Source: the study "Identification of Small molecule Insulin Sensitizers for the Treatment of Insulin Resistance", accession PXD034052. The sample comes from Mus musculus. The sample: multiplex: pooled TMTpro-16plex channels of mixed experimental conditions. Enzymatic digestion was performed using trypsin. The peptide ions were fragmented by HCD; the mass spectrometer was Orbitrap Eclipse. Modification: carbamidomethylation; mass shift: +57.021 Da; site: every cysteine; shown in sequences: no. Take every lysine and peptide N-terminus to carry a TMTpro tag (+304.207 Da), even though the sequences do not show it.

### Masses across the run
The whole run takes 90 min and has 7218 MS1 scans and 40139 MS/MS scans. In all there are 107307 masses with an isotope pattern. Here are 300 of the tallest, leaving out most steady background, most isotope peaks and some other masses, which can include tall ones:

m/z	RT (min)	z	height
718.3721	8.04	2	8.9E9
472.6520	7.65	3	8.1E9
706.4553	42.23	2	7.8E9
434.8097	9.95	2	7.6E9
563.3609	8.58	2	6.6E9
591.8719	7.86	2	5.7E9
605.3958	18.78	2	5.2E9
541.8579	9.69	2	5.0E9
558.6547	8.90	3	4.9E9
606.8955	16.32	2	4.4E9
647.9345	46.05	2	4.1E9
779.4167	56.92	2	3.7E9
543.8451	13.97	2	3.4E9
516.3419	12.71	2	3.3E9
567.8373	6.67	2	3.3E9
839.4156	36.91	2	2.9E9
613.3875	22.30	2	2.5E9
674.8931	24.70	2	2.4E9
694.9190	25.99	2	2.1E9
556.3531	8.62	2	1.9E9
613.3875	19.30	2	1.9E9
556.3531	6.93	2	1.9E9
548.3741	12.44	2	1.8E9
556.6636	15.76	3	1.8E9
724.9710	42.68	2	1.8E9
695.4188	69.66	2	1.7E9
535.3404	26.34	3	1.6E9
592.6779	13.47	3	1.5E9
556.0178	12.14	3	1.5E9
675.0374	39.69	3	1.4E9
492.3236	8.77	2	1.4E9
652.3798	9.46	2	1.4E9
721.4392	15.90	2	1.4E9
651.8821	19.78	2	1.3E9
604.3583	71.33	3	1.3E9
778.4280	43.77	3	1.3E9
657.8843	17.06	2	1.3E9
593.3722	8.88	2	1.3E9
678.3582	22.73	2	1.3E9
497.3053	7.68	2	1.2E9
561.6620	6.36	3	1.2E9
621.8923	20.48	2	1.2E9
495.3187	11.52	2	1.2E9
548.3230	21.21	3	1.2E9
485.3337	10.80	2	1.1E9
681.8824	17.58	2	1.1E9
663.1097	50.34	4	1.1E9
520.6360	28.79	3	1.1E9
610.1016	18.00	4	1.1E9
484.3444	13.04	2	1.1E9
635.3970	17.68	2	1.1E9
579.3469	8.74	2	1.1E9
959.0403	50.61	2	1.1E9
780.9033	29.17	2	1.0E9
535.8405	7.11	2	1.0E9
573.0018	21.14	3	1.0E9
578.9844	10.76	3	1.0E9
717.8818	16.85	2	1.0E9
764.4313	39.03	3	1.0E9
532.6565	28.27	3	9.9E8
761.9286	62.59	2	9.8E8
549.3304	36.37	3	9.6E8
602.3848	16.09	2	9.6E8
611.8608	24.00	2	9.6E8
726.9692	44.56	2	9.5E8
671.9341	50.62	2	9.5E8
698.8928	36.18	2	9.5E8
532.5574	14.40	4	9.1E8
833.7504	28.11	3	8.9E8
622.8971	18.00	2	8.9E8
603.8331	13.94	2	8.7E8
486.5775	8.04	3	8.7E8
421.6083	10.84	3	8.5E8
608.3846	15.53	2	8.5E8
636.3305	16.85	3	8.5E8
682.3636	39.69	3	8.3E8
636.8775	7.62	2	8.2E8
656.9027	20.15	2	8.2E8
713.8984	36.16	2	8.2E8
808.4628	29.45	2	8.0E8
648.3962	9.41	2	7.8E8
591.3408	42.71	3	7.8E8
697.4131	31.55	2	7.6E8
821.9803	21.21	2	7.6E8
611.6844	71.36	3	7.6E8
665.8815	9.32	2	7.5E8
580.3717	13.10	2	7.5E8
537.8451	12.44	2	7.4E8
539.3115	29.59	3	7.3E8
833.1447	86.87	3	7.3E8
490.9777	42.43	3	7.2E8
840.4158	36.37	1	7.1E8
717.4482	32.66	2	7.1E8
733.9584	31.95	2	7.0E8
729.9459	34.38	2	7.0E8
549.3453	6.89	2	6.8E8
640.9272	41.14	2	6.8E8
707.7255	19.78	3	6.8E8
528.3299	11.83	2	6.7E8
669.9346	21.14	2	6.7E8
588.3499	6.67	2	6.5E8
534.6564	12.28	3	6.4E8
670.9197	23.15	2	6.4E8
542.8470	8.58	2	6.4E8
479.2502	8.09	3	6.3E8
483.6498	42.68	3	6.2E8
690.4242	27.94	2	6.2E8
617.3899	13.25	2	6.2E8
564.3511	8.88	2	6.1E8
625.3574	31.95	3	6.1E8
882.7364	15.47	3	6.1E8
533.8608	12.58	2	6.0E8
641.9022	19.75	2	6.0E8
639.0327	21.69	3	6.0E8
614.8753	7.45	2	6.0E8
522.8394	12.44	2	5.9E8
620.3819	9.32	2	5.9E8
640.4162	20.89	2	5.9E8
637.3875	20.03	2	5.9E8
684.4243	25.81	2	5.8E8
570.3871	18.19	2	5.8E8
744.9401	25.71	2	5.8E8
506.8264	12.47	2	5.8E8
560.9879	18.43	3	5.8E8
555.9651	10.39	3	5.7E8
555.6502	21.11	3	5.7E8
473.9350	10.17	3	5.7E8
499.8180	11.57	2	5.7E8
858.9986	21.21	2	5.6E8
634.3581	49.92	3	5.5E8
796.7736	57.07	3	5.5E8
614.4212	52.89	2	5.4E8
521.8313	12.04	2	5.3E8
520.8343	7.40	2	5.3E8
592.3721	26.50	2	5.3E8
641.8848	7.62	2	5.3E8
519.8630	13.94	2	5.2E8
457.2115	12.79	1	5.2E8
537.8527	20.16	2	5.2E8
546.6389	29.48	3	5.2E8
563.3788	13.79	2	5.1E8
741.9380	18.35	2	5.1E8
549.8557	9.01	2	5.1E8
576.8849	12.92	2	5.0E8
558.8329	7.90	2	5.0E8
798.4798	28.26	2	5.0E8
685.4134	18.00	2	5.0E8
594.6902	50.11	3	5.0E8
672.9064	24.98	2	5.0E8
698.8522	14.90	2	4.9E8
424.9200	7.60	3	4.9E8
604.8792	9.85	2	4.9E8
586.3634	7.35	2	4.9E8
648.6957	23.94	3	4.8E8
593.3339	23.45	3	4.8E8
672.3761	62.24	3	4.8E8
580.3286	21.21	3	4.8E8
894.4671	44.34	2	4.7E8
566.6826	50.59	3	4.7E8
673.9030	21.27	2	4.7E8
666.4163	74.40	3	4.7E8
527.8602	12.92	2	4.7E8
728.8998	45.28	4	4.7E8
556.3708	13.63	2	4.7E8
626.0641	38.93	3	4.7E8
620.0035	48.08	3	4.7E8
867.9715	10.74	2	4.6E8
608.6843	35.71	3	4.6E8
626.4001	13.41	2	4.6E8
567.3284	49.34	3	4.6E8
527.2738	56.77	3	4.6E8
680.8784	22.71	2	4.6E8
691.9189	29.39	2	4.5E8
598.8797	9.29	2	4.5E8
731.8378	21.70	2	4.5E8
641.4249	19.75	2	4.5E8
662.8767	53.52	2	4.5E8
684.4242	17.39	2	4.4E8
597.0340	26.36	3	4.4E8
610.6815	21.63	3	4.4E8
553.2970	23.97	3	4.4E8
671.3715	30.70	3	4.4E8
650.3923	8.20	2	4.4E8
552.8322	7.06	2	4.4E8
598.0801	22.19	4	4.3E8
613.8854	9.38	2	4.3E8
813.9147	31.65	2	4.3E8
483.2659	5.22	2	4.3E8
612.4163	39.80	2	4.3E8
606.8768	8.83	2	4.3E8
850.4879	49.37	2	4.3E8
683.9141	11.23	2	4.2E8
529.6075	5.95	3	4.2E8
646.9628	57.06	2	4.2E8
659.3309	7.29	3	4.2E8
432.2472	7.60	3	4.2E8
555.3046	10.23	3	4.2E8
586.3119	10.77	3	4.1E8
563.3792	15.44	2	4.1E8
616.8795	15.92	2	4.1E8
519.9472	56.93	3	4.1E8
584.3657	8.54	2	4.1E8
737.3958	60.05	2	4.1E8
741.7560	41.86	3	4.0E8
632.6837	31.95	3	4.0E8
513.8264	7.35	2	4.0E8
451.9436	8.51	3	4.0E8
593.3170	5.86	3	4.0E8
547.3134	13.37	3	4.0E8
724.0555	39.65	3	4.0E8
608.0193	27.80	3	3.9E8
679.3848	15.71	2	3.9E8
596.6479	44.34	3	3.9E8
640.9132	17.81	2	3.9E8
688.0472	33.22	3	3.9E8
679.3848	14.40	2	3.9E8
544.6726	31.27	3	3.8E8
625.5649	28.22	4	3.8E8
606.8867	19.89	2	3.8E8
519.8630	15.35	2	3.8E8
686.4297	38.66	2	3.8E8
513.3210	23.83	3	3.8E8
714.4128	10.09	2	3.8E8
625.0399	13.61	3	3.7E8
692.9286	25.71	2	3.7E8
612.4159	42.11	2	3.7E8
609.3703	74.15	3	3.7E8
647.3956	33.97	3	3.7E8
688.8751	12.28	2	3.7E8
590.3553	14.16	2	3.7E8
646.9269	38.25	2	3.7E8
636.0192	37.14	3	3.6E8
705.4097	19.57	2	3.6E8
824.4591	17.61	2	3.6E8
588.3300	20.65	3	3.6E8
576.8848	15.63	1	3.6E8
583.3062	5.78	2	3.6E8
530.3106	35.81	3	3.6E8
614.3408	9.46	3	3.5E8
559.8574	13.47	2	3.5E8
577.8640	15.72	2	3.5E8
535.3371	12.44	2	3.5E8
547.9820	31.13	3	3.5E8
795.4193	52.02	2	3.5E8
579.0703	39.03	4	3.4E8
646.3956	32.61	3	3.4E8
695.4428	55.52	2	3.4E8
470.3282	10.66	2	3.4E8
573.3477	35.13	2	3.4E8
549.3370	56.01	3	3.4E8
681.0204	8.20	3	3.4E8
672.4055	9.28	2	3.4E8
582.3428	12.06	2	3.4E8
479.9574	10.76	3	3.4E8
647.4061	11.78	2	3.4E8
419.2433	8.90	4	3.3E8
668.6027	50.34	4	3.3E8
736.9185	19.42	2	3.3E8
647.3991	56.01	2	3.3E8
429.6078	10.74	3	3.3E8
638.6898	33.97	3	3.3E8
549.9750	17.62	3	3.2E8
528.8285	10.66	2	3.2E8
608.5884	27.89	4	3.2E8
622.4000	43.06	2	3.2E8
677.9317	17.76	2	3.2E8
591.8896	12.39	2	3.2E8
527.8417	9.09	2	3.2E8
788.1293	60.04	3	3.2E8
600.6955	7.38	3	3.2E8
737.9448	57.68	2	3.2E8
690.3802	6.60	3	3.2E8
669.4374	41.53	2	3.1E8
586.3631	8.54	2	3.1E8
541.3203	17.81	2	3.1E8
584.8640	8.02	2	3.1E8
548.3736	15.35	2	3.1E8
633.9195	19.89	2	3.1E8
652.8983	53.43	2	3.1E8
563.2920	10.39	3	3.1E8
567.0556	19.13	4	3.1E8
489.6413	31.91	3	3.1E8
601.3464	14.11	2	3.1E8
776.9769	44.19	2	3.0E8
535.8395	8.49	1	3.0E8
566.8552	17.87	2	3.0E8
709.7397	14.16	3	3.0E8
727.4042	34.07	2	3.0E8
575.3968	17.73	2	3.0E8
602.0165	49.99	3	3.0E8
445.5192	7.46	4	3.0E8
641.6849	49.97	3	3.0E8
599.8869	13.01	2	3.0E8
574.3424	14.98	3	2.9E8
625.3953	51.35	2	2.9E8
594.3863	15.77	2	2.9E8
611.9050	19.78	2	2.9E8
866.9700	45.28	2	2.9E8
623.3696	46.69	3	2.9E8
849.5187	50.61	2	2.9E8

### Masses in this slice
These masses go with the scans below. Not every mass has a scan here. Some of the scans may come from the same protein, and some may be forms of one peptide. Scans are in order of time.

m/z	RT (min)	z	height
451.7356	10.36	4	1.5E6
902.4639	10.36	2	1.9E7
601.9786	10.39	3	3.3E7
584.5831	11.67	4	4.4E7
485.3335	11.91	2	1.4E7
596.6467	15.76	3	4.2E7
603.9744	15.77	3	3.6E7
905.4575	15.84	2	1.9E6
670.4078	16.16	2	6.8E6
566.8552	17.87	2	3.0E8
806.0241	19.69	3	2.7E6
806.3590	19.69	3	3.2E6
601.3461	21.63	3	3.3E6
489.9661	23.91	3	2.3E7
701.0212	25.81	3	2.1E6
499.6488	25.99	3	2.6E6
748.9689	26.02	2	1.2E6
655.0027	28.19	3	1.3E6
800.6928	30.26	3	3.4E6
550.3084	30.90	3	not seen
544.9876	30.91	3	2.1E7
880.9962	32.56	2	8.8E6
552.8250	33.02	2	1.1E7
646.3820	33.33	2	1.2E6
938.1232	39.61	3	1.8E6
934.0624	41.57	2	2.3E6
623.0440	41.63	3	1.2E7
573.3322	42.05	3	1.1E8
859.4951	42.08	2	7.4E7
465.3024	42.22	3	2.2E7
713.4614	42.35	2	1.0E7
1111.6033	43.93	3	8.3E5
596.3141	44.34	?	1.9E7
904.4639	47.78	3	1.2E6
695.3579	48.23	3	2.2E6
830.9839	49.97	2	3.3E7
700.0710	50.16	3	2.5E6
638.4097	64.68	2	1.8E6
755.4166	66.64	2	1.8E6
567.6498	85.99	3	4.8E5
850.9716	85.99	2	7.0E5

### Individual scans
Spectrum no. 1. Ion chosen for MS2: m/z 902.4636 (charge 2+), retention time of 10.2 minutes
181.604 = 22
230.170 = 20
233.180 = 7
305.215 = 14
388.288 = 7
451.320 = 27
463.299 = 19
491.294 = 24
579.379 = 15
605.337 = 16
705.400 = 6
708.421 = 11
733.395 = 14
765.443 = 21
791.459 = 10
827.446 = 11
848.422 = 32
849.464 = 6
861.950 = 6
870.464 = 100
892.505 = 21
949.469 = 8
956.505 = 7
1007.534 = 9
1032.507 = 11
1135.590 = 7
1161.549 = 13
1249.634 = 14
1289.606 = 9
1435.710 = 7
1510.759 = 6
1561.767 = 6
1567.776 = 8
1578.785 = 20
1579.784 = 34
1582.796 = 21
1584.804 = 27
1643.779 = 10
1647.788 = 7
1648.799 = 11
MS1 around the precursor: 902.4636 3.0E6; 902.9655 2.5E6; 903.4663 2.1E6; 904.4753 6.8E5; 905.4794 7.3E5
Marked peaks: intact tag at 305.215, y1+ at 451.320, a1+ at 463.299, b1+ at 491.294, y2+ at 579.379, b2+ at 605.337, a3+ at 705.400, y3+ at 708.421, b3+ at 733.395, y4-CH4SO+ at 791.459, b4+ at 848.422, precursor-CH4SO++ at 870.464, y5-CH4SO+ at 892.505, b5+ at 949.469, y5+ at 956.505, y6-CH4SO+ at 1007.534, b6-CH4SO+ at 1032.507, y7-CH4SO+ at 1135.590, b7-CH4SO+ at 1161.549, y8-CH4SO+ at 1249.634, b8-CH4SO+ at 1289.606
Match: WNQDTM[Oxidation]EQK
Conf.: secure

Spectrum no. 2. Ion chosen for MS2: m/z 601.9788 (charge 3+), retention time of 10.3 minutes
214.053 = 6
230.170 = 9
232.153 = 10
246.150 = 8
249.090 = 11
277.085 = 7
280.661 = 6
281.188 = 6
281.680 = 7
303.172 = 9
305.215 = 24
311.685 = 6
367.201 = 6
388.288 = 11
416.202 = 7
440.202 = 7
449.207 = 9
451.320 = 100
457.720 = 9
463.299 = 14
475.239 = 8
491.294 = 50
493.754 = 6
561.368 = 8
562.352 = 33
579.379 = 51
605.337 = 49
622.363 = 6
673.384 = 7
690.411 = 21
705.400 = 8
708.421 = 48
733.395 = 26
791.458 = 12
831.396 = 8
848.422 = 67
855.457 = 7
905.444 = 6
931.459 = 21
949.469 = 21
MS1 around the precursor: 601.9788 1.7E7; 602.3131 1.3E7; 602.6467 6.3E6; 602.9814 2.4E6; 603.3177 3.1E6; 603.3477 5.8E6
The same neutral mass as scan 1, in a different charge state and at about the same time. Shared peaks include that scan's b1+, b2+, b3+, b4+, b5+, y1+, y2+ and y3+.
Marked peaks: internal TM[Oxidation] at 249.090, internal M[Oxidation]E at 277.085, y2-NH3++ at 281.680, intact tag at 305.215, y1+ at 451.320, a1+ at 463.299, b1+ at 491.294, y2-H2O+ at 561.368, y2-NH3+ at 562.352, y2+ at 579.379, b2+ at 605.337, y3-H2O+ at 690.411, a3+ at 705.400, y3+ at 708.421, b3+ at 733.395, y4-CH4SO+ at 791.458, b4-NH3+ at 831.396, b4+ at 848.422, y4+ at 855.457, b5-H2O+ at 931.459, b5+ at 949.469
Match: WNQDTM[Oxidation]EQK
Conf.: secure

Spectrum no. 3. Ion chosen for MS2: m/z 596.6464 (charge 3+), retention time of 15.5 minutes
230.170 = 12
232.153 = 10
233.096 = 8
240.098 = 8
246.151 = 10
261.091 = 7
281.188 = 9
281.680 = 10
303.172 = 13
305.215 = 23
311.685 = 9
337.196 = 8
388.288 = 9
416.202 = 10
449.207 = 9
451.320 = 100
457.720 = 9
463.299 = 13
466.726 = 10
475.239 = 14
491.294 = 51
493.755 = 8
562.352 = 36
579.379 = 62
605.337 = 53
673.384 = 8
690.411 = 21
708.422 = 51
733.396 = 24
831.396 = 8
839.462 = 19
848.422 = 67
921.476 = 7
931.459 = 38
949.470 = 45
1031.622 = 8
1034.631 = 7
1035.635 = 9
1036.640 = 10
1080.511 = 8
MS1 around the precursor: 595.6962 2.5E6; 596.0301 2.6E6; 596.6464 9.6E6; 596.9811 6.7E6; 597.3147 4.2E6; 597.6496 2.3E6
Compared with scan 1, the neutral mass is about 16.00 Da lighter. The peaks in common include scan 1's b1+, b2+, b3+, b4+, b5+, y1+, y2+ and y3+.
Marked peaks: internal TM at 233.096, internal ME at 261.091, y2-NH3++ at 281.680, intact tag at 305.215, y1+ at 451.320, a1+ at 463.299, b1+ at 491.294, y2-NH3+ at 562.352, y2+ at 579.379, b2+ at 605.337, y3-H2O+ at 690.411, y3+ at 708.422, b3+ at 733.396, b4-NH3+ at 831.396, y4+ at 839.462, b4+ at 848.422, a5+ at 921.476, b5-H2O+ at 931.459, b5+ at 949.470, b6+ at 1080.511
Match: WNQDTMEQK
Conf.: secure

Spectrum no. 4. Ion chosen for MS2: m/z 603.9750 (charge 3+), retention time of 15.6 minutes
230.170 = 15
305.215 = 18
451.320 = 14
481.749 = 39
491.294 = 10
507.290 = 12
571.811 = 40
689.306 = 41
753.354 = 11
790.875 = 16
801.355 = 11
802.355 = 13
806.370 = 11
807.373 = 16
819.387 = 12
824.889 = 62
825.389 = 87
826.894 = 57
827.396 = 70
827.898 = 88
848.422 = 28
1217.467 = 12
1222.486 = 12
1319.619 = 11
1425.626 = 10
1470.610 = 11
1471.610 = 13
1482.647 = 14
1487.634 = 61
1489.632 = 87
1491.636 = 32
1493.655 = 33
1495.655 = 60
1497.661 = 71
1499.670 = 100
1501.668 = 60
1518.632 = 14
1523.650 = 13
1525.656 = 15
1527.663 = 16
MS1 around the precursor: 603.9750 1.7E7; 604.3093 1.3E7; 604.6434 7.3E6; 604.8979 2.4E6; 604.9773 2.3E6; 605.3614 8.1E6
Marked peaks: none
Match: unknown

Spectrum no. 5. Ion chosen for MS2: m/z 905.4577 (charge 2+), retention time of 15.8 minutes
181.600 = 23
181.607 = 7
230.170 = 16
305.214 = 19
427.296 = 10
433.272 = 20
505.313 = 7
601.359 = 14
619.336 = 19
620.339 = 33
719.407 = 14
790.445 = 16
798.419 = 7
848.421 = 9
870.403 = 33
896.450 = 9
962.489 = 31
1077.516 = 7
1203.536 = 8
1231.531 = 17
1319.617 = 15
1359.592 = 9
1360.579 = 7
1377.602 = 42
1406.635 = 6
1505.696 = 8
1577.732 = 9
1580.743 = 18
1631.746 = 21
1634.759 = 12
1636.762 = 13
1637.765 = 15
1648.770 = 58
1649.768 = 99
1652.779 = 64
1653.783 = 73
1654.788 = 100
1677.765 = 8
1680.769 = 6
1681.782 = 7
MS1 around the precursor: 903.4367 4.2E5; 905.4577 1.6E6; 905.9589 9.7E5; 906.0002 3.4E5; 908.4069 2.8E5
Marked peaks: intact tag at 305.214, b4+ at 848.421, precursor-H2O++ at 896.450, y5+ at 962.489, y6+ at 1077.516, a7+ at 1203.536, b7+ at 1231.531, y8+ at 1319.617, b8+ at 1359.592
Match: WNQDTMEQK plus a sodium ion in place of a proton (+21.982 Da), site not determined
Conf.: uncertain

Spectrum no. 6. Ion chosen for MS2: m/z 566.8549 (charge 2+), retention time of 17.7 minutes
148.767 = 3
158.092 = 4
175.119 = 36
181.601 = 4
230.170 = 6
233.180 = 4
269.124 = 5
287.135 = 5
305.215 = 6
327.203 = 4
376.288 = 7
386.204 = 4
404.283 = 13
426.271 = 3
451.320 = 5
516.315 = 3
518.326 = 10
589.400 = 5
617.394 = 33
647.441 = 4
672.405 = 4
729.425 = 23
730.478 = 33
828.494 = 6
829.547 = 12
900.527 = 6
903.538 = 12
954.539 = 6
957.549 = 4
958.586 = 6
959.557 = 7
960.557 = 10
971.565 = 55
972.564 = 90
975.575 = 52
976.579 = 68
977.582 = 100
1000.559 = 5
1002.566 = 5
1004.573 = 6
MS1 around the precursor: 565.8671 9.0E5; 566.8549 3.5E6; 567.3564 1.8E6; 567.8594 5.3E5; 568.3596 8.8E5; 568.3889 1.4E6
Marked peaks: y1-NH3+ at 158.092, y1+ at 175.119, y2-NH3+ at 287.135, intact tag at 305.215, internal GGVL at 327.203, a1+ at 376.288, y3-NH3+ at 386.204, b1+ at 404.283, y4+ at 516.315, b3+ at 518.326, a4+ at 589.400, b4+ at 617.394, y6+ at 672.405, y7+ at 729.425, b5+ at 730.478, b6+ at 829.547, b7+ at 958.586
Match: VGGVLVER
Conf.: secure

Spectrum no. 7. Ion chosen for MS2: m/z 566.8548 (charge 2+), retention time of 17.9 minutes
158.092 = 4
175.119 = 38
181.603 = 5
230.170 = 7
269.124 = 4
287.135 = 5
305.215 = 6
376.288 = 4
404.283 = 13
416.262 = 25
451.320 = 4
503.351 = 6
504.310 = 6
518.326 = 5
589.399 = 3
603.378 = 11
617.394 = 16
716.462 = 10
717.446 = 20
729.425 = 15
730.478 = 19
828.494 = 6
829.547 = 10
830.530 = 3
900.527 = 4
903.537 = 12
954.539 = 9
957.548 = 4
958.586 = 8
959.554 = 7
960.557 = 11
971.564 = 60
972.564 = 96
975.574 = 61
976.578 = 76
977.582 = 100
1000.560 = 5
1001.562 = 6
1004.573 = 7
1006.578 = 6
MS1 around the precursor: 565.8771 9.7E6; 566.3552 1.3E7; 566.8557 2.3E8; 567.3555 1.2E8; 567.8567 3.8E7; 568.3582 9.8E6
The same precursor as scan 6 and at about the same time. The peaks in common include scan 6's b1+, b3+, b4+, b5+, b6+, b7+, y1+ and y7+.
Marked peaks: y1-NH3+ at 158.092, y1+ at 175.119, y2-NH3+ at 287.135, intact tag at 305.215, a1+ at 376.288, b1+ at 404.283, b3+ at 518.326, a4+ at 589.399, b4+ at 617.394, y7+ at 729.425, b5+ at 730.478, b6+ at 829.547, b7+ at 958.586
Match: VGGVLVER
Conf.: secure

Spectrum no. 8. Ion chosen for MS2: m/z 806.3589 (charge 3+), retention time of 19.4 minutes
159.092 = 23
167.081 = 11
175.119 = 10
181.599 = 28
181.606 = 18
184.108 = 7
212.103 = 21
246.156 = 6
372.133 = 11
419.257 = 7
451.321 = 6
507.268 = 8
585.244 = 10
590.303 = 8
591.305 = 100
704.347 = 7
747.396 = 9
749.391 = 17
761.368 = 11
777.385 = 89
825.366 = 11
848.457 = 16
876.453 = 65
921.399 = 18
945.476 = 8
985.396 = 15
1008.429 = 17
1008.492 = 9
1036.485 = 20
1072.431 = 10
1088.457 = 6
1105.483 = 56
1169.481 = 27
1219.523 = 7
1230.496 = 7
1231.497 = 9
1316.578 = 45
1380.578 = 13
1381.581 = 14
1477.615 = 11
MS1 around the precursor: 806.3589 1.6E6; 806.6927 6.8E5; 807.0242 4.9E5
Marked peaks: W immonium at 159.092, y1+ at 175.119, internal PN-CO at 184.108, internal PN at 212.103, y2+ at 246.156, internal CPN at 372.133, b1+ at 419.257, y4+ at 507.268, y10++ at 585.244, y5-CH4SO+ at 590.303, b3+ at 591.305, y6-CH4SO+ at 704.347, a4+ at 749.391, y7-CH4SO+ at 761.368, b4+ at 777.385, y7+ at 825.366, a5+ at 848.457, b5+ at 876.453, y8-CH4SO+ at 921.399, y8+ at 985.396, y9-CH4SO+ at 1008.429, a6+ at 1008.492, b6+ at 1036.485, y9+ at 1072.431, y10-CH4SO+ at 1105.483, y10+ at 1169.481, y11-CH4SO+ at 1219.523, y12-CH4SO+ at 1316.578, y12+ at 1380.578, y12+ iso1 at 1381.581
Match: NGDWVCPNPSCGNM[Oxidation]NFAR selected as M+1
Conf.: secure

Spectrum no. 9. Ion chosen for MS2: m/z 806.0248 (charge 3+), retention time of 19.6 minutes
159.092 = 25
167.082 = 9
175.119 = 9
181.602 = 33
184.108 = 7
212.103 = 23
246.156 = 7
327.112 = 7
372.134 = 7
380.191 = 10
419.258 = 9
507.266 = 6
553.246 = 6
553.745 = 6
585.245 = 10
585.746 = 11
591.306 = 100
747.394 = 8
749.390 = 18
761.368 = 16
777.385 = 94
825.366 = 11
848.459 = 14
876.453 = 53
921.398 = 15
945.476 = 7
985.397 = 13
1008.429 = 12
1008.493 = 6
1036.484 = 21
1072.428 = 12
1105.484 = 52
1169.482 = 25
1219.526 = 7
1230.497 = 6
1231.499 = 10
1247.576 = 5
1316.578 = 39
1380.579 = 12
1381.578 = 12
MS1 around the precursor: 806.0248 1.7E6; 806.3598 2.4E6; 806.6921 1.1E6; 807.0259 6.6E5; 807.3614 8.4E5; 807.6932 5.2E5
Marked peaks: W immonium at 159.092, y1+ at 175.119, internal PN-CO at 184.108, internal PN at 212.103, y2+ at 246.156, internal CPN at 372.134, b1+ at 419.258, y4+ at 507.266, y10-CH4SO++ at 553.246, y10-CH4SO++ iso1 at 553.745, y10++ at 585.245, y10++ iso1 at 585.746, b3+ at 591.306, a4+ at 749.390, y7-CH4SO+ at 761.368, b4+ at 777.385, y7+ at 825.366, a5+ at 848.459, b5+ at 876.453, y8-CH4SO+ at 921.398, y8+ at 985.397, y9-CH4SO+ at 1008.429, a6+ at 1008.493, b6+ at 1036.484, y9+ at 1072.428, y10-CH4SO+ at 1105.484, y10+ at 1169.482, y11-CH4SO+ at 1219.526, b8+ at 1247.576, y12-CH4SO+ at 1316.578, y12+ at 1380.579, y12+ iso1 at 1381.578
Match: NGDWVCPNPSCGNM[Oxidation]NFAR
Conf.: secure

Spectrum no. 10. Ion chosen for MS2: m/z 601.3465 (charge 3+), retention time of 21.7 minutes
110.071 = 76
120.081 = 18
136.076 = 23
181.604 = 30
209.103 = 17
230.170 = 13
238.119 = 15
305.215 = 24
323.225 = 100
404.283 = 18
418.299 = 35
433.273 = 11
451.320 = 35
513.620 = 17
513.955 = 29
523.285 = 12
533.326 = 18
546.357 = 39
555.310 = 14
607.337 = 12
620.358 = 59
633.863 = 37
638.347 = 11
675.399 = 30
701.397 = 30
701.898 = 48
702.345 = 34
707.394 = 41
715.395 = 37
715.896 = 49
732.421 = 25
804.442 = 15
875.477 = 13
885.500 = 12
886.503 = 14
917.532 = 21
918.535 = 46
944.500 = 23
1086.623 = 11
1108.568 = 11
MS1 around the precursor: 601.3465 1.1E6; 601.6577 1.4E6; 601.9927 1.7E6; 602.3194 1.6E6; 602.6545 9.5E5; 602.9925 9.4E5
Marked peaks: H immonium at 110.071, intact tag at 305.215, b1+ at 404.283, b2+ at 533.326, b3+ at 620.358, y6+ at 707.394, b6+ at 885.500, b6+ iso1 at 886.503, y8+ at 917.532
Match: VESPPAPLPAHLNR
Conf.: probable

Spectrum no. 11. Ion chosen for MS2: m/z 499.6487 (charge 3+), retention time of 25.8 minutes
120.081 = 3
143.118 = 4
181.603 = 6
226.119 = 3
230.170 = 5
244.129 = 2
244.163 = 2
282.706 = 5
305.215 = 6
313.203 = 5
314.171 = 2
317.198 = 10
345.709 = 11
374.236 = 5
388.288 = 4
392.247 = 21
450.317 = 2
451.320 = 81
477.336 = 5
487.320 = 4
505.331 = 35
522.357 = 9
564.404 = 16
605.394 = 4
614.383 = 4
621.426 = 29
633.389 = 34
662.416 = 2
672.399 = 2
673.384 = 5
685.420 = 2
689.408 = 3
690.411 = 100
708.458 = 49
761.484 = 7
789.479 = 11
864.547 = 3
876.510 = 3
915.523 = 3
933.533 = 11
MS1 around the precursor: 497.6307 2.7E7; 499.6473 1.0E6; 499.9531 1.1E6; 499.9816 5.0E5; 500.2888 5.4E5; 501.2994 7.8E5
Marked peaks: internal GVS-H2O at 226.119, internal GVS at 244.129, y2++ at 282.706, intact tag at 305.215, b1+ at 392.247, y1+ at 451.320, a2+ at 477.336, b2-H2O+ at 487.320, b2+ at 505.331, y2+ at 564.404, a3+ at 605.394, y3+ at 621.426, b3+ at 633.389, a4+ at 662.416, b4-H2O+ at 672.399, b4-NH3+ at 673.384, b4+ at 690.411, y4+ at 708.458, a5+ at 761.484, b5+ at 789.479, y6+ at 864.547, b6+ at 876.510, b7-H2O+ at 915.523, b7+ at 933.533
Match: SLQGVSGLK
Conf.: secure

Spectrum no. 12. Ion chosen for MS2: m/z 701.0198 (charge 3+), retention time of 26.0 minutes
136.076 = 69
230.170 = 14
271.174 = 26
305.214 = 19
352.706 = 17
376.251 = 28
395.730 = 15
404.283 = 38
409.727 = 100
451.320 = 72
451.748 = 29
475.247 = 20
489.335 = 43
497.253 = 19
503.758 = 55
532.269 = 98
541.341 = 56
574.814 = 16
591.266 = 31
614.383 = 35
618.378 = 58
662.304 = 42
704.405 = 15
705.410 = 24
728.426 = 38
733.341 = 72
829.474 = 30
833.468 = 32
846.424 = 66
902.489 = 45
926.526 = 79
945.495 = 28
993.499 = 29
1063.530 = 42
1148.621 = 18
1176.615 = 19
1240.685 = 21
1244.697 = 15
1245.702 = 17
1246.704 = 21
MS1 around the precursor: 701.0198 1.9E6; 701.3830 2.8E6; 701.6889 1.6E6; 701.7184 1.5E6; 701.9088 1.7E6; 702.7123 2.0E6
Marked peaks: Y immonium at 136.076, intact tag at 305.214, b1+ at 376.251, b2+ at 489.335, y5+ at 591.266, b3+ at 618.378, y6+ at 662.304, b4+ at 705.410, y7+ at 733.341, b5+ at 833.468, y8+ at 846.424, y9+ at 945.495, b6+ at 993.499
Match: AIESQCYVIAAAQCGR
Conf.: secure

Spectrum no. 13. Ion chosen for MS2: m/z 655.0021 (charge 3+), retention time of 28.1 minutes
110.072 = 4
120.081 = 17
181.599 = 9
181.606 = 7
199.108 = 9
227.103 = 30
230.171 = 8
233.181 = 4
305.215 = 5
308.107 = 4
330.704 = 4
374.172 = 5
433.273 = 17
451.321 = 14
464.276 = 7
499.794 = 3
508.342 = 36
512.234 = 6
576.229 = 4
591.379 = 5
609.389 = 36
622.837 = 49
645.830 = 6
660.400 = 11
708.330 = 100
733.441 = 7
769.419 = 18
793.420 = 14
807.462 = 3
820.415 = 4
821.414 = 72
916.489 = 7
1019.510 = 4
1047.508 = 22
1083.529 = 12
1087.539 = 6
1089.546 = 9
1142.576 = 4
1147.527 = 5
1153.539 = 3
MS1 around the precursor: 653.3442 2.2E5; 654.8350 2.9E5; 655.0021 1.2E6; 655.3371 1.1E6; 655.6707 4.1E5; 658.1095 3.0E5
Marked peaks: F immonium at 120.081, internal PE-CO at 199.108, internal PE at 227.103, intact tag at 305.215, internal FC at 308.107, internal PEF at 374.172, b1+ at 433.273, y1+ at 451.321, y2+ at 508.342, y3-H2O+ at 591.379, y3+ at 609.389, b3+ at 708.330, y4+ at 769.419, a4+ at 793.420, b4+ at 821.414, y5+ at 916.489, a6+ at 1019.510, b6+ at 1047.508, y7+ at 1142.576
Match: QCDLPEFCTGK
Conf.: secure

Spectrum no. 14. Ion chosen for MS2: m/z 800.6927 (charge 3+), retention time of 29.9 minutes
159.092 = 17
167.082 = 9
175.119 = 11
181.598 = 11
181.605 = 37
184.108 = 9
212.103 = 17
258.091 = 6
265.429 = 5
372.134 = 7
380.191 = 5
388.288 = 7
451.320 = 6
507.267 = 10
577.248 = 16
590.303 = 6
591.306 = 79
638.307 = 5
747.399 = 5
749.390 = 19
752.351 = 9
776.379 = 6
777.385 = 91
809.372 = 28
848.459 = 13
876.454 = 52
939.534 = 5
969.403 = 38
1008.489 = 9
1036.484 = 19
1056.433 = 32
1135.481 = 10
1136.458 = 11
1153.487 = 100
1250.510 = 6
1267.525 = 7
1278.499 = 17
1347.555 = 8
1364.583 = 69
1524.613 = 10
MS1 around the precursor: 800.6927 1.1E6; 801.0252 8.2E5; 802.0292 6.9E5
Against scan 9, the neutral mass is about 16.00 Da lighter. The peaks in common include scan 9's b3+, b4+, b5+, b6+, y1+ and y4+. Shifted by that mass, divided by the ion's charge: that scan's y7+ to 809.372, y8+ to 969.403, y9+ to 1056.433, y10+ to 1153.487, y10++ to 577.248.
Marked peaks: W immonium at 159.092, y1+ at 175.119, internal PN-CO at 184.108, internal PN at 212.103, internal CP at 258.091, internal CPN at 372.134, y4+ at 507.267, y10++ at 577.248, b3+ at 591.306, y5+ at 638.307, a4+ at 749.390, y6+ at 752.351, b4+ at 777.385, y7+ at 809.372, a5+ at 848.459, b5+ at 876.454, y8+ at 969.403, a6+ at 1008.489, b6+ at 1036.484, y9+ at 1056.433, y10-H2O+ at 1135.481, y10-NH3+ at 1136.458, y10+ at 1153.487, y11-NH3+ at 1250.510, y11+ at 1267.525, y12-NH3+ at 1347.555, y12+ at 1364.583, y13+ at 1524.613
Match: NGDWVCPNPSCGNMNFAR
Conf.: secure

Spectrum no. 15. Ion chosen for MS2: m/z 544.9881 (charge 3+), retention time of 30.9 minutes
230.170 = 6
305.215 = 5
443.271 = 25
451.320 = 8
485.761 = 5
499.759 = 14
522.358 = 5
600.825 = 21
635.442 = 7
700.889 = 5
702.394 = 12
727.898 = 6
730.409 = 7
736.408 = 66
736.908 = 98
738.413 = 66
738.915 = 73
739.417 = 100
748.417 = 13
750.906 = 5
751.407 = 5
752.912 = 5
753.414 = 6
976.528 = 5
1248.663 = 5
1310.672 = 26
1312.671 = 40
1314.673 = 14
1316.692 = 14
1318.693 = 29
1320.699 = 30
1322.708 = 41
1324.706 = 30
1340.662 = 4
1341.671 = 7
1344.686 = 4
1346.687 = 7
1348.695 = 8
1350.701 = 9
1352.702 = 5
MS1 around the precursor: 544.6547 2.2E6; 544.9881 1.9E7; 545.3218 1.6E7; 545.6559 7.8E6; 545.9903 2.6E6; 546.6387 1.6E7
Marked peaks: intact tag at 305.215, y5++ at 443.271, y1+ at 451.320, y2+ at 522.358, y3+ at 635.442, b4-H2O+ at 730.409, b4+ at 748.417
Match: SNLEVEIAK with a sodium ion in place of a proton (+21.982 Da); the site is not settled
Conf.: outside chance

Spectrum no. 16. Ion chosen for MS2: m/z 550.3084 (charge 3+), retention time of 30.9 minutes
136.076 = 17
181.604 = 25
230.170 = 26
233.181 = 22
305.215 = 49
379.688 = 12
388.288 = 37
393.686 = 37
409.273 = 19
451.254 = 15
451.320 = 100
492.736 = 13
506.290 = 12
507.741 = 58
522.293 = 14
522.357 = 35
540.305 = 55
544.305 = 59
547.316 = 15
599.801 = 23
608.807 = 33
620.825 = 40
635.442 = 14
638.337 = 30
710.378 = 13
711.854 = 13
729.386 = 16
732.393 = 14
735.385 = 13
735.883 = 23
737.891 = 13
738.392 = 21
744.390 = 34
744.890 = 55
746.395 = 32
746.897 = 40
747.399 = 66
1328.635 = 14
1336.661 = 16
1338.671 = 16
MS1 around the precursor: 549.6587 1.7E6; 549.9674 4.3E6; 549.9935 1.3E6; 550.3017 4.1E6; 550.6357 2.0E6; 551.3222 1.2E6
Marked peaks: intact tag at 305.215, y1+ at 451.320, b2+ at 506.290, y2+ at 522.357, precursor-H2O+++ at 544.305, y8-NH3++ at 620.825, y3+ at 635.442
Match: SNLEVEIAK and a calcium ion in place of two protons (+37.947 Da), position not fixed by the fragments
Conf.: probable

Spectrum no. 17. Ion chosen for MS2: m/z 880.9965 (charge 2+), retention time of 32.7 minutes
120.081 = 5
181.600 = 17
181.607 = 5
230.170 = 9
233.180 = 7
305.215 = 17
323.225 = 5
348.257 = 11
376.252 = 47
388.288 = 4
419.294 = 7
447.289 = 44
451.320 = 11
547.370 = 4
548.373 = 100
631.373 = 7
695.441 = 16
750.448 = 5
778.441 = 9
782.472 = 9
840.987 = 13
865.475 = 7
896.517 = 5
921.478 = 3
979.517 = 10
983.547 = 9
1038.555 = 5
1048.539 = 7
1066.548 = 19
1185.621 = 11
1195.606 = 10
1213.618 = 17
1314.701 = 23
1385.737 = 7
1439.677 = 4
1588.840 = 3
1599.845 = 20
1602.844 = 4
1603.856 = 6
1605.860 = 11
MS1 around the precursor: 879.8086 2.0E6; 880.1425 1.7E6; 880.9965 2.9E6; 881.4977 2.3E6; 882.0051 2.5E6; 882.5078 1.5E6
Marked peaks: F immonium at 120.081, intact tag at 305.215, a1+ at 348.257, b1+ at 376.252, a2+ at 419.294, b2+ at 447.289, y1+ at 451.320, y2+ at 548.373, b4+ at 631.373, y3+ at 695.441, a5+ at 750.448, b5+ at 778.441, y4+ at 782.472, b6+ at 865.475, y5+ at 896.517, b7+ at 979.517, y6+ at 983.547, a8+ at 1038.555, b8-H2O+ at 1048.539, b8+ at 1066.548, a9+ at 1185.621, b9-H2O+ at 1195.606, b9+ at 1213.618, y9+ at 1314.701, y10+ at 1385.737
Match: AAPSFSNSFPK
Conf.: secure

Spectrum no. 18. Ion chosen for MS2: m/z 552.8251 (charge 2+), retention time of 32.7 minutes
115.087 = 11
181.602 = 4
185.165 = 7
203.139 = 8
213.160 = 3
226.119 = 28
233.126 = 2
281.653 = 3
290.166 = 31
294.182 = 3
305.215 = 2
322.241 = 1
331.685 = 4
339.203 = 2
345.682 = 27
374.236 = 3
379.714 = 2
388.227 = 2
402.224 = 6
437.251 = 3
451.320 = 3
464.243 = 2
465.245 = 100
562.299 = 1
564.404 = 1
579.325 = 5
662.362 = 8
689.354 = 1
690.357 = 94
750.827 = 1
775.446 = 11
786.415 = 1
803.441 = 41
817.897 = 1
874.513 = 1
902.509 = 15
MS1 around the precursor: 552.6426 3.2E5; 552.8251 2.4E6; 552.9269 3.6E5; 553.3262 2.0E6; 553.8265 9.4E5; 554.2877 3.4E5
Marked peaks: internal IV-CO at 185.165, y2+ at 203.139, internal IV at 213.160, internal PQ at 226.119, intact tag at 305.215, internal PQI at 339.203, a1+ at 437.251, b1+ at 465.245, b2+ at 562.299, a3+ at 662.362, b3+ at 690.357, a4+ at 775.446, b4-NH3+ at 786.415, b4+ at 803.441, a5+ at 874.513, b5+ at 902.509
Match: CPQIVIA
Conf.: secure

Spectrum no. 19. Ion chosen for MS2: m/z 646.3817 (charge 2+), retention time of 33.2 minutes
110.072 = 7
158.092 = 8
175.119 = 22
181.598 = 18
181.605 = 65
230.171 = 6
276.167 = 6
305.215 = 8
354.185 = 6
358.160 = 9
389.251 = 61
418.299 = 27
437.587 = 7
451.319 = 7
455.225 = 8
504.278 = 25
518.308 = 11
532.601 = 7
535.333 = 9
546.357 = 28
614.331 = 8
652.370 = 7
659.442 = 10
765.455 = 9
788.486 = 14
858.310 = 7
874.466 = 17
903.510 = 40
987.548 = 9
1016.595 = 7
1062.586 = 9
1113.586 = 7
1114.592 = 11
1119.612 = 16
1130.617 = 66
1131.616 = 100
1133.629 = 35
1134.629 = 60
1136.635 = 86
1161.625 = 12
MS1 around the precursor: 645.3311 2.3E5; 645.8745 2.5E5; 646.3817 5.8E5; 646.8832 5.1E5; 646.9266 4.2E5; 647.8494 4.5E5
Marked peaks: y1-NH3+ at 158.092, y1+ at 175.119, y2+ at 276.167, intact tag at 305.215, internal IED at 358.160, y3+ at 389.251, b1+ at 418.299, y4+ at 504.278, b2+ at 546.357, b3+ at 659.442, b4+ at 788.486, y7+ at 874.466, b5+ at 903.510, b6+ at 1016.595
Match: LQIEDLTR
Conf.: secure

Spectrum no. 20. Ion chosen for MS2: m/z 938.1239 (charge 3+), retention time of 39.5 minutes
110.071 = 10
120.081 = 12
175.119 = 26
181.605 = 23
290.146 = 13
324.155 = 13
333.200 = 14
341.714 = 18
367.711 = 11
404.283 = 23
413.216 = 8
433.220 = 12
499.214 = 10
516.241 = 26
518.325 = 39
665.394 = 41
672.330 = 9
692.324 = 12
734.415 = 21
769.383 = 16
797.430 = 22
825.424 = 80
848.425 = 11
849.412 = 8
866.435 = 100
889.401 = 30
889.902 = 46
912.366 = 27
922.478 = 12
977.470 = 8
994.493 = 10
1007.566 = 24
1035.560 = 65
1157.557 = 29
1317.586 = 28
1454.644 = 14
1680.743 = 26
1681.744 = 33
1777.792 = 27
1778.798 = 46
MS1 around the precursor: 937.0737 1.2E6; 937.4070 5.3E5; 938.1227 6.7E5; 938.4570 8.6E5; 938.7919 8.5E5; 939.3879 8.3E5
Marked peaks: H immonium at 110.071, F immonium at 120.081, y1+ at 175.119, y2+ at 290.146, internal PPE at 324.155, b1+ at 404.283, y4-NH3+ at 499.214, y4+ at 516.241, b2+ at 518.325, b3+ at 665.394, y6+ at 672.330, y7+ at 769.383, a4+ at 797.430, b4+ at 825.424, y8-H2O+ at 848.425, y8-NH3+ at 849.412, y8+ at 866.435, y15++ at 889.401, y15++ iso1 at 889.902, b5+ at 922.478, y9-NH3+ at 977.470, y9+ at 994.493, a6+ at 1007.566, b6+ at 1035.560, y10+ at 1157.557, y11+ at 1317.586, y12+ at 1454.644, y14+ at 1680.743, y14+ iso1 at 1681.744, y15+ at 1777.792, y15+ iso1 at 1778.798
Match: VNFCPLPPEHCYQPPGVPEDR
Conf.: secure

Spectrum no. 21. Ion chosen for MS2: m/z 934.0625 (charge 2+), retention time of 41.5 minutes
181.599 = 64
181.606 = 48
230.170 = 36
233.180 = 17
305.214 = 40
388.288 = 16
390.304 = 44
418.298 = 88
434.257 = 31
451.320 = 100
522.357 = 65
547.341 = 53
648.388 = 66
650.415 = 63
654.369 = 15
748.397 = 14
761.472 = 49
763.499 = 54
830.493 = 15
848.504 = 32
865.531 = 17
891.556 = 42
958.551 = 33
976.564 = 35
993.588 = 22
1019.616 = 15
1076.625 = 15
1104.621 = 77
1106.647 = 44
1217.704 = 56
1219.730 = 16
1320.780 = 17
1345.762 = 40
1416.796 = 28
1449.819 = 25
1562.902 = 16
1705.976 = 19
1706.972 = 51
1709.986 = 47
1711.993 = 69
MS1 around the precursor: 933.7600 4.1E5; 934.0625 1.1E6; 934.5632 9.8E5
Marked peaks: intact tag at 305.214, a1+ at 390.304, b1+ at 418.298, y1+ at 451.320, y2+ at 522.357, b2+ at 547.341, b3+ at 648.388, y3+ at 650.415, b4+ at 761.472, y4+ at 763.499, b5-H2O+ at 830.493, b5+ at 848.504, y5+ at 891.556, b6-H2O+ at 958.551, b6+ at 976.564, y6+ at 1019.616, a7+ at 1076.625, b7+ at 1104.621, y7+ at 1106.647, b8+ at 1217.704, y8+ at 1219.730, y9+ at 1320.780, b9+ at 1345.762, b10+ at 1416.796, y10+ at 1449.819
Match: IETLSQQLQAK
Conf.: secure

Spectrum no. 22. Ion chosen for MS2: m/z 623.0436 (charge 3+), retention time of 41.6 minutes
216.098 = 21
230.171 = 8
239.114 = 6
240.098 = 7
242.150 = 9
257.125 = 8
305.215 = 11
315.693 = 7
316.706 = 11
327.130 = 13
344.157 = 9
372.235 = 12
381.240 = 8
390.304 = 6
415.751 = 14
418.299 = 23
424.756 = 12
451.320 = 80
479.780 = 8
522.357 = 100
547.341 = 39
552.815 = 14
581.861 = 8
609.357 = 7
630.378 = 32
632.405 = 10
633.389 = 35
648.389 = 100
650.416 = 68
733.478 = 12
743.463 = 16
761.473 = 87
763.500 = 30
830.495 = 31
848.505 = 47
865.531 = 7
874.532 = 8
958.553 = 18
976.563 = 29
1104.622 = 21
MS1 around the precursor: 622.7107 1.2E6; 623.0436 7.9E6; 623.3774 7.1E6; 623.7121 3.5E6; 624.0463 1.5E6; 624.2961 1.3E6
Same neutral mass as scan 21, in a different charge state and at about the same time. Recurring here: that scan's b4+, b5+, b6+, b7+, y1+, y2+, y3+ and y4+.
Marked peaks: internal SQ at 216.098, internal QL at 242.150, internal QQ at 257.125, intact tag at 305.215, internal SQQ at 344.157, a1+ at 390.304, b1+ at 418.299, y1+ at 451.320, y2+ at 522.357, b2+ at 547.341, b3-H2O+ at 630.378, y3-H2O+ at 632.405, y3-NH3+ at 633.389, b3+ at 648.389, y3+ at 650.416, a4+ at 733.478, b4-H2O+ at 743.463, b4+ at 761.473, y4+ at 763.500, b5-H2O+ at 830.495, b5+ at 848.505, y5-NH3+ at 874.532, b6-H2O+ at 958.553, b6+ at 976.563, b7+ at 1104.622
Match: IETLSQQLQAK
Conf.: secure

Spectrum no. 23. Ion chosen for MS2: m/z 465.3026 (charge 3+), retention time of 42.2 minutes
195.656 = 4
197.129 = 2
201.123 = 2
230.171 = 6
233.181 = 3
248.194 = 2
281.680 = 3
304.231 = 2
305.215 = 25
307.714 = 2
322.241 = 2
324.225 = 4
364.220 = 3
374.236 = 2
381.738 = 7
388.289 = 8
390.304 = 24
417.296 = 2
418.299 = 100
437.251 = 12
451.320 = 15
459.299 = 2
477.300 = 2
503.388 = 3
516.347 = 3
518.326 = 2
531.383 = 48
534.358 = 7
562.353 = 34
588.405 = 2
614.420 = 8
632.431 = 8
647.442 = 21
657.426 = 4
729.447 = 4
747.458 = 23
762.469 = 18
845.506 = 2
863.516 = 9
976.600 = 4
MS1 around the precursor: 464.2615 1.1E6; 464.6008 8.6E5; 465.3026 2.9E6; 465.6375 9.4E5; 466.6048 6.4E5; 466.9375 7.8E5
Marked peaks: internal PV at 197.129, internal IS at 201.123, intact tag at 305.215, y3++ at 324.225, a1+ at 390.304, b1+ at 418.299, y1+ at 451.320, precursor-H2O+++ at 459.299, a2+ at 503.388, b2+ at 531.383, y3+ at 647.442, b4-H2O+ at 729.447, b4+ at 747.458, y5-H2O+ at 845.506, y5+ at 863.516, y6+ at 976.600
Match: IISEPVK
Conf.: uncertain
Other possibilities: LLSEPVK (uncertain)

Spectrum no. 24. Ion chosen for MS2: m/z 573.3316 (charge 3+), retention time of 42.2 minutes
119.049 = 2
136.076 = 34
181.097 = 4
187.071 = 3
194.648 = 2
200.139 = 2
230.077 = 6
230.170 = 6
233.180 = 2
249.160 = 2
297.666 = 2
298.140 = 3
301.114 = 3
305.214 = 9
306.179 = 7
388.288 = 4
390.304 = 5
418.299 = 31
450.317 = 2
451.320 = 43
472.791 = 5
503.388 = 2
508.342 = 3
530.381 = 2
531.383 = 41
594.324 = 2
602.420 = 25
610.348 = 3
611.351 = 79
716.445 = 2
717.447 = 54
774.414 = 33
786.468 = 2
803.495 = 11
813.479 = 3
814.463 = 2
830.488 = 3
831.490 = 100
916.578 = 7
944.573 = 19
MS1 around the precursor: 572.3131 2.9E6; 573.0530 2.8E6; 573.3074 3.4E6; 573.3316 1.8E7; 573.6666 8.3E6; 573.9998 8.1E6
Marked peaks: Y immonium at 136.076, internal AD at 187.071, internal DN at 230.077, y2-NH3++ at 297.666, internal ADN at 301.114, intact tag at 305.214, y2++ at 306.179, a1+ at 390.304, b1+ at 418.299, y1+ at 451.320, a2+ at 503.388, b2+ at 531.383, y2-NH3+ at 594.324, b3+ at 602.420, y2+ at 611.351, b4+ at 717.447, y3+ at 774.414, a5+ at 803.495, b5-H2O+ at 813.479, b5-NH3+ at 814.463, b5+ at 831.490, a6+ at 916.578, b6+ at 944.573
Match: LLADNLYCK
Conf.: secure

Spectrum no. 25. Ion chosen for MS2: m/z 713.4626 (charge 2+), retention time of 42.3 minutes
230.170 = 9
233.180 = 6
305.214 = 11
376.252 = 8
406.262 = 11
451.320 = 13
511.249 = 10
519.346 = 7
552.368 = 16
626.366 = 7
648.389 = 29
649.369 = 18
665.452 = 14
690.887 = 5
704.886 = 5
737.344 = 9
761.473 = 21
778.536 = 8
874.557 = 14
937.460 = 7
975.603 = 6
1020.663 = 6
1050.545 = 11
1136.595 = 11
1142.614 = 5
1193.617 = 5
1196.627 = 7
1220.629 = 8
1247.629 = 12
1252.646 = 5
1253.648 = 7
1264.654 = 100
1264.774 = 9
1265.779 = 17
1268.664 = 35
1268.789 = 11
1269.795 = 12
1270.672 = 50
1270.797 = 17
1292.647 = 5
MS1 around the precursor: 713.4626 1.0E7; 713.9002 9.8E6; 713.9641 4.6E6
Marked peaks: intact tag at 305.214, b1+ at 406.262, y1+ at 451.320, b2+ at 519.346, y2+ at 552.368, b3+ at 648.389, y3+ at 665.452, b4+ at 761.473, y4+ at 778.536, b5+ at 874.557, b6+ at 975.603, y6+ at 1020.663
Match: TLEILTK
Conf.: uncertain
Other possibilities: TLELITK (uncertain)

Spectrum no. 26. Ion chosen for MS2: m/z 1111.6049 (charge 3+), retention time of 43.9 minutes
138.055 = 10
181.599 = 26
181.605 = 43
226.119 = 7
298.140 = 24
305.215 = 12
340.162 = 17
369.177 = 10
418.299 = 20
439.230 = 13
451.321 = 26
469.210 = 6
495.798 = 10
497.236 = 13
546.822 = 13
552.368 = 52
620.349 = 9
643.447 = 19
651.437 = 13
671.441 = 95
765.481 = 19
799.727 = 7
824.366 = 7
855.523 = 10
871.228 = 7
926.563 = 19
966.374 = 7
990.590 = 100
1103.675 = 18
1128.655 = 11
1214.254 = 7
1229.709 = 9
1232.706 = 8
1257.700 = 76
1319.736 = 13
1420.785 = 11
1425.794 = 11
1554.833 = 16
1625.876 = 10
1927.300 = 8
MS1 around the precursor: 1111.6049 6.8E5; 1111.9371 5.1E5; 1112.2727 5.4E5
Marked peaks: internal PQ at 226.119, internal EPA at 298.140, intact tag at 305.215, internal PQN at 340.162, internal PAEA at 369.177, b1+ at 418.299, internal PQNV at 439.230, y1+ at 451.321, y6++ at 495.798, internal PAEAQ at 497.236, y2+ at 552.368, a4+ at 643.447, y3+ at 651.437, b4+ at 671.441, y4+ at 765.481, b6+ at 855.523, b7+ at 926.563, y6+ at 990.590, y7+ at 1103.675, b9+ at 1128.655, a10+ at 1229.709, y8+ at 1232.706, b10+ at 1257.700, y10+ at 1420.785, b12+ at 1425.794, b13+ at 1554.833, b14+ at 1625.876
Match: LGPVPSATTEPAEAQSATSELPQNVTK selected as M+1
Conf.: secure

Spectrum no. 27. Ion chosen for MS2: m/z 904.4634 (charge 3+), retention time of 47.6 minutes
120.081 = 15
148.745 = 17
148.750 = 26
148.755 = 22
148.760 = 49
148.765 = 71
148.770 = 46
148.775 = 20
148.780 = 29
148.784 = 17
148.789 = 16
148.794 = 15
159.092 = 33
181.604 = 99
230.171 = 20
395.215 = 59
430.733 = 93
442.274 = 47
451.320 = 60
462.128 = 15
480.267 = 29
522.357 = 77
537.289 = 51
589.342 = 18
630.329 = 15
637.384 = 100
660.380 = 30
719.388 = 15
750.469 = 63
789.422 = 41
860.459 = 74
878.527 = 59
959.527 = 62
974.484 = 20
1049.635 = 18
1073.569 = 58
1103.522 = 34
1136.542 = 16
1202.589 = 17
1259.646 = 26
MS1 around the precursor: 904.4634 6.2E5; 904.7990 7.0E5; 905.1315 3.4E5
Marked peaks: F immonium at 120.081, W immonium at 159.092, b4++ at 395.215, b5++ at 430.733, b1+ at 442.274, y1+ at 451.320, internal CDEG at 462.128, b6++ at 480.267, y2+ at 522.357, b7++ at 537.289, b2+ at 589.342, b8++ at 630.329, y3+ at 637.384, b3+ at 660.380, y4+ at 750.469, b4+ at 789.422, b5+ at 860.459, y5+ at 878.527, b6+ at 959.527, b7+ at 1073.569, b8+ at 1259.646
Match: HFAEAVNWCDEGLQIDAK
Conf.: secure

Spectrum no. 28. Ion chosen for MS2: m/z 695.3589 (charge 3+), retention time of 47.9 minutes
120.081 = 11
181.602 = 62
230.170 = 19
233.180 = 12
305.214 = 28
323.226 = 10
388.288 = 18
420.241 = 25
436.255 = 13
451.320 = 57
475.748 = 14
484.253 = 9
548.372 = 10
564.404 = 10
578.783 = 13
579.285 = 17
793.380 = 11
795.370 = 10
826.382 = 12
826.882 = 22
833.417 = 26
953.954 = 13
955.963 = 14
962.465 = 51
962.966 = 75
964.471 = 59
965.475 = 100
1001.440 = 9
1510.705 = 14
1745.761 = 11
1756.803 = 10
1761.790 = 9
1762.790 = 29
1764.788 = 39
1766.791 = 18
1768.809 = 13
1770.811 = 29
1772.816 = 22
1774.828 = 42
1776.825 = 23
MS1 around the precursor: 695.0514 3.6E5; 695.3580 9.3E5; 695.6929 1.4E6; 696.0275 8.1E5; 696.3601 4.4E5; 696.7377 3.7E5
Marked peaks: intact tag at 305.214, b1+ at 420.241, y1+ at 451.320, y5++ at 475.748, b4+ at 793.380
Match: DMNQILDAYENK and a sodium ion in place of a proton (+21.982 Da), position not fixed by the fragments
Conf.: uncertain

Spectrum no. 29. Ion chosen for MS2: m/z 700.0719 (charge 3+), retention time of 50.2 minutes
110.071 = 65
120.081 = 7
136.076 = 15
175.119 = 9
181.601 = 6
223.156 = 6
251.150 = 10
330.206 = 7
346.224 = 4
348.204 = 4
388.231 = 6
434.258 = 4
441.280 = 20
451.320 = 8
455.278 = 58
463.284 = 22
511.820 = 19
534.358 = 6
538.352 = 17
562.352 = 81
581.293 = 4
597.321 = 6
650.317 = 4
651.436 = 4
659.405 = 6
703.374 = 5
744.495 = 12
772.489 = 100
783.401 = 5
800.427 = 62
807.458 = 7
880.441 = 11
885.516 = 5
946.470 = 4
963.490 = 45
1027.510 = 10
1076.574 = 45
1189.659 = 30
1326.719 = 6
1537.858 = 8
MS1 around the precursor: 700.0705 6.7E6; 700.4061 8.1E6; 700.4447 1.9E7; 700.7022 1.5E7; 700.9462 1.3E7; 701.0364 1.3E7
Marked peaks: H immonium at 110.071, Y immonium at 136.076, y1+ at 175.119, internal LH-CO at 223.156, internal LH at 251.150, internal PLH at 348.204, y3+ at 388.231, b6++ at 455.278, b2+ at 463.284, b7++ at 511.820, a3+ at 534.358, b3+ at 562.352, b4+ at 659.405, y6+ at 703.374, a5+ at 744.495, b5+ at 772.489, y7-NH3+ at 783.401, y7+ at 800.427, y8-NH3+ at 946.470, y8+ at 963.490, y9+ at 1076.574, y10+ at 1189.659, y11+ at 1326.719
Match: SAVPLHLIYPSVENVR
Conf.: secure

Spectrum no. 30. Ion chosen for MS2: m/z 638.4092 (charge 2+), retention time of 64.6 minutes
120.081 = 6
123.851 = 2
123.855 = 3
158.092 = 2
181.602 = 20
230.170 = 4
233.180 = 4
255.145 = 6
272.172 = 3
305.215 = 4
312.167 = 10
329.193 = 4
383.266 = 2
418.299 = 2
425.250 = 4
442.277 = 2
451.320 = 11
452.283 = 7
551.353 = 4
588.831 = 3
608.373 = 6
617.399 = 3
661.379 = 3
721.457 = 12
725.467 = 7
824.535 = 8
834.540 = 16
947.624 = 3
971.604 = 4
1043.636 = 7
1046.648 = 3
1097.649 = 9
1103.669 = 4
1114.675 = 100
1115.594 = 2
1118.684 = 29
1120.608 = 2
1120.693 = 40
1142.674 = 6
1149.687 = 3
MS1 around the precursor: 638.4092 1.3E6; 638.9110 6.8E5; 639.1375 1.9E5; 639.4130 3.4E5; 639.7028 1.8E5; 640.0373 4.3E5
Marked peaks: F immonium at 120.081, y1-NH3+ at 158.092, y2-NH3+ at 255.145, y2+ at 272.172, intact tag at 305.215, y3-NH3+ at 312.167, y3+ at 329.193, internal VGLL at 383.266, y4-NH3+ at 425.250, y4+ at 442.277, b1+ at 452.283, b2+ at 551.353, b3+ at 608.373, b4+ at 721.457, y7+ at 725.467, y8+ at 824.535, b5+ at 834.540, b6+ at 947.624
Match: FVGLLIGPR
Conf.: secure

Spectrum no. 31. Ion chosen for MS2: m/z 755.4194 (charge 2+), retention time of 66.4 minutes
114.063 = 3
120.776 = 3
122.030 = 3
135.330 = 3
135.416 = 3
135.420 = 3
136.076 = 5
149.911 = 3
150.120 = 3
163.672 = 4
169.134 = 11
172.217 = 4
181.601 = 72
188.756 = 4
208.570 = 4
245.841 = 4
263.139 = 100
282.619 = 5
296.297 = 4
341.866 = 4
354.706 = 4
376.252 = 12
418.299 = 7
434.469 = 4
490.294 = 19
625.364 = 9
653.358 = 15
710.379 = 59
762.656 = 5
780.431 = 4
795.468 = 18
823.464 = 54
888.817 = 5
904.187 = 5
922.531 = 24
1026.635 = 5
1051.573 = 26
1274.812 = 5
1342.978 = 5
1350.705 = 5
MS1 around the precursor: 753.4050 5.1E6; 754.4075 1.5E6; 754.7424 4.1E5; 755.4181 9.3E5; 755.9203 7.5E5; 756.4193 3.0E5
Marked peaks: Y immonium at 136.076, y2+ at 263.139, b1+ at 376.252, b2+ at 490.294, a3+ at 625.364, b3+ at 653.358, b4+ at 710.379, a5+ at 795.468, b5+ at 823.464, b6+ at 922.531, b7+ at 1051.573
Match: ANYGLVEPVPF
Conf.: secure

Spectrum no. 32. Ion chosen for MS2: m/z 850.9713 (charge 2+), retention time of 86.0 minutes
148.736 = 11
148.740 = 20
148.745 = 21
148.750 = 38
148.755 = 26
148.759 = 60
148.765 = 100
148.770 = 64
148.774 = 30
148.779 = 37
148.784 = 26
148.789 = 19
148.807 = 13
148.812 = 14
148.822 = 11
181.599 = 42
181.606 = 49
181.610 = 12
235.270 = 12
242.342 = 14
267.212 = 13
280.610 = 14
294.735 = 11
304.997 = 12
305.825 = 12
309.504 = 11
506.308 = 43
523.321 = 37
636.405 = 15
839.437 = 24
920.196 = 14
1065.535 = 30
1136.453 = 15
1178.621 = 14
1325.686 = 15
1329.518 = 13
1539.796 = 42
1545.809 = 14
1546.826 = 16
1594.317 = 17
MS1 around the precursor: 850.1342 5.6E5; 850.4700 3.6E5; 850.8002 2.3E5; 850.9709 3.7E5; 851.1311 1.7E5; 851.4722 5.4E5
Marked peaks: y4+ at 506.308, b2+ at 523.321, b3+ at 636.405, y7+ at 839.437, y9+ at 1065.535, y10+ at 1178.621, y11+ at 1325.686
Match: AFLPEAFDFIAR
Conf.: probable

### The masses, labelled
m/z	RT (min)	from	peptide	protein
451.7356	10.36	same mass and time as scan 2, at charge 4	WNQDTM[Oxidation]EQK	Sf1
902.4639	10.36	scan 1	WNQDTM[Oxidation]EQK	Sf1
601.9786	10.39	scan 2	WNQDTM[Oxidation]EQK	Sf1
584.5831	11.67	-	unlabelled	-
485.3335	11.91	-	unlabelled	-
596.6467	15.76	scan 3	WNQDTMEQK	Sf1
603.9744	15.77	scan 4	unlabelled	-
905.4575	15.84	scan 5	WNQDTMEQK plus a sodium ion in place of a proton (+21.982 Da), site not determined (only a guess)	Sf1, if the peptide is right
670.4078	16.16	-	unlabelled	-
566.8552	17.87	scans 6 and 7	VGGVLVER	Pfdn2
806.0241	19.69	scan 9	NGDWVCPNPSCGNM[Oxidation]NFAR	Taf15
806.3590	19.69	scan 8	NGDWVCPNPSCGNM[Oxidation]NFAR selected as M+1	Taf15
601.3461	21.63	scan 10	VESPPAPLPAHLNR	Adam19
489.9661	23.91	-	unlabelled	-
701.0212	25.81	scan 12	AIESQCYVIAAAQCGR	Nit1
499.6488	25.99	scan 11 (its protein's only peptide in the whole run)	SLQGVSGLK	Sptlc1 (rests on one peptide)
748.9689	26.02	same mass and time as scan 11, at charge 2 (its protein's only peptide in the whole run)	SLQGVSGLK	Sptlc1 (rests on one peptide)
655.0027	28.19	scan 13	QCDLPEFCTGK	Adam19
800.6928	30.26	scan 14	NGDWVCPNPSCGNMNFAR	Taf15
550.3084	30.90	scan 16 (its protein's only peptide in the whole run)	SNLEVEIAK with a calcium ion in place of two protons (+37.947 Da) (unlocalised)	Cd2ap (rests on one peptide)
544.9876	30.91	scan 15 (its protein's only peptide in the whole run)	SNLEVEIAK, carrying a sodium ion in place of a proton (+21.982 Da) at an undetermined site (only a guess)	Cd2ap, if the peptide is right (rests on one peptide)
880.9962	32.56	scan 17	AAPSFSNSFPK	Wars1
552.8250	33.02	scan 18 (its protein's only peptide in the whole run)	CPQIVIA	Cbx3 (or a close relative) (rests on one peptide)
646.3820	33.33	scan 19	LQIEDLTR	Sf1
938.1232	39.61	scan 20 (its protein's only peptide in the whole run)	VNFCPLPPEHCYQPPGVPEDR	Trip6 (rests on one peptide)
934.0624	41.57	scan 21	IETLSQQLQAK	Pfdn2
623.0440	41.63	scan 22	IETLSQQLQAK	Pfdn2
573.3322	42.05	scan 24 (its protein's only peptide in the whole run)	LLADNLYCK	Vbp1 (rests on one peptide)
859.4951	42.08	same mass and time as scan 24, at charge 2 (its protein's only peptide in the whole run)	LLADNLYCK	Vbp1 (rests on one peptide)
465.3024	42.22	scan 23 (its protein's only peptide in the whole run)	IISEPVK (only a guess)	Grk1 (or a close relative), if the peptide is right (rests on one peptide)
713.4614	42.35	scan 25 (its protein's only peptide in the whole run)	TLEILTK (I or L uncertain)	Rbm26 (or a close relative) (rests on one peptide)
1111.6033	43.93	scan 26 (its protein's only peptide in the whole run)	LGPVPSATTEPAEAQSATSELPQNVTK selected as M+1	Rbm26 (rests on one peptide)
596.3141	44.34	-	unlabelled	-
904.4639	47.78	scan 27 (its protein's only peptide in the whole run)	HFAEAVNWCDEGLQIDAK	Ttc4 (rests on one peptide)
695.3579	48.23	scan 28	DMNQILDAYENK, carrying a sodium ion in place of a proton (+21.982 Da) at an undetermined site (only a guess)	Wars1, if the peptide is right
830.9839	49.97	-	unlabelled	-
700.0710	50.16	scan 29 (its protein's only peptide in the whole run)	SAVPLHLIYPSVENVR	Tdp1 (rests on one peptide)
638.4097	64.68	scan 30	FVGLLIGPR	Sf1
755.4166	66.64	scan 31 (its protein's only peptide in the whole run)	ANYGLVEPVPF	Brox (rests on one peptide)
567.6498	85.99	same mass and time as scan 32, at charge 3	AFLPEAFDFIAR	Nit1
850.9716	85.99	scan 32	AFLPEAFDFIAR	Nit1

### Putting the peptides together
- Scans 1, 2, 3, 19 and 30: 3 peptides of Splicing factor 1 (Sf1, Q64213). These scans cover residues 22-30, 56-63 and 152-160 of its 653 residues. Scan 5 may belong here too.
- Scans 6, 7, 21 and 22: 2 peptides of Prefoldin subunit 2 (Pfdn2, O70591). These scans cover residues 74-81 and 101-111 of its 154 residues.
- Scans 10 and 13: 2 peptides of Disintegrin and metalloproteinase domain-containing protein 19 (Adam19, O35674). These scans cover residues 481-491 and 802-815 of its 920 residues.
- Scans 12 and 32: 2 peptides of Deaminated glutathione amidase (Nit1, Q8VDK1). These scans cover residues 78-89 and 242-257 of its 323 residues.
- Scans 25 and 26: 2 peptides of RNA-binding protein 26 (Rbm26, Q6NZN0). These scans cover residues 645-671 and 781-787 of its 1012 residues. 1 of the peptides could also come from a close relative.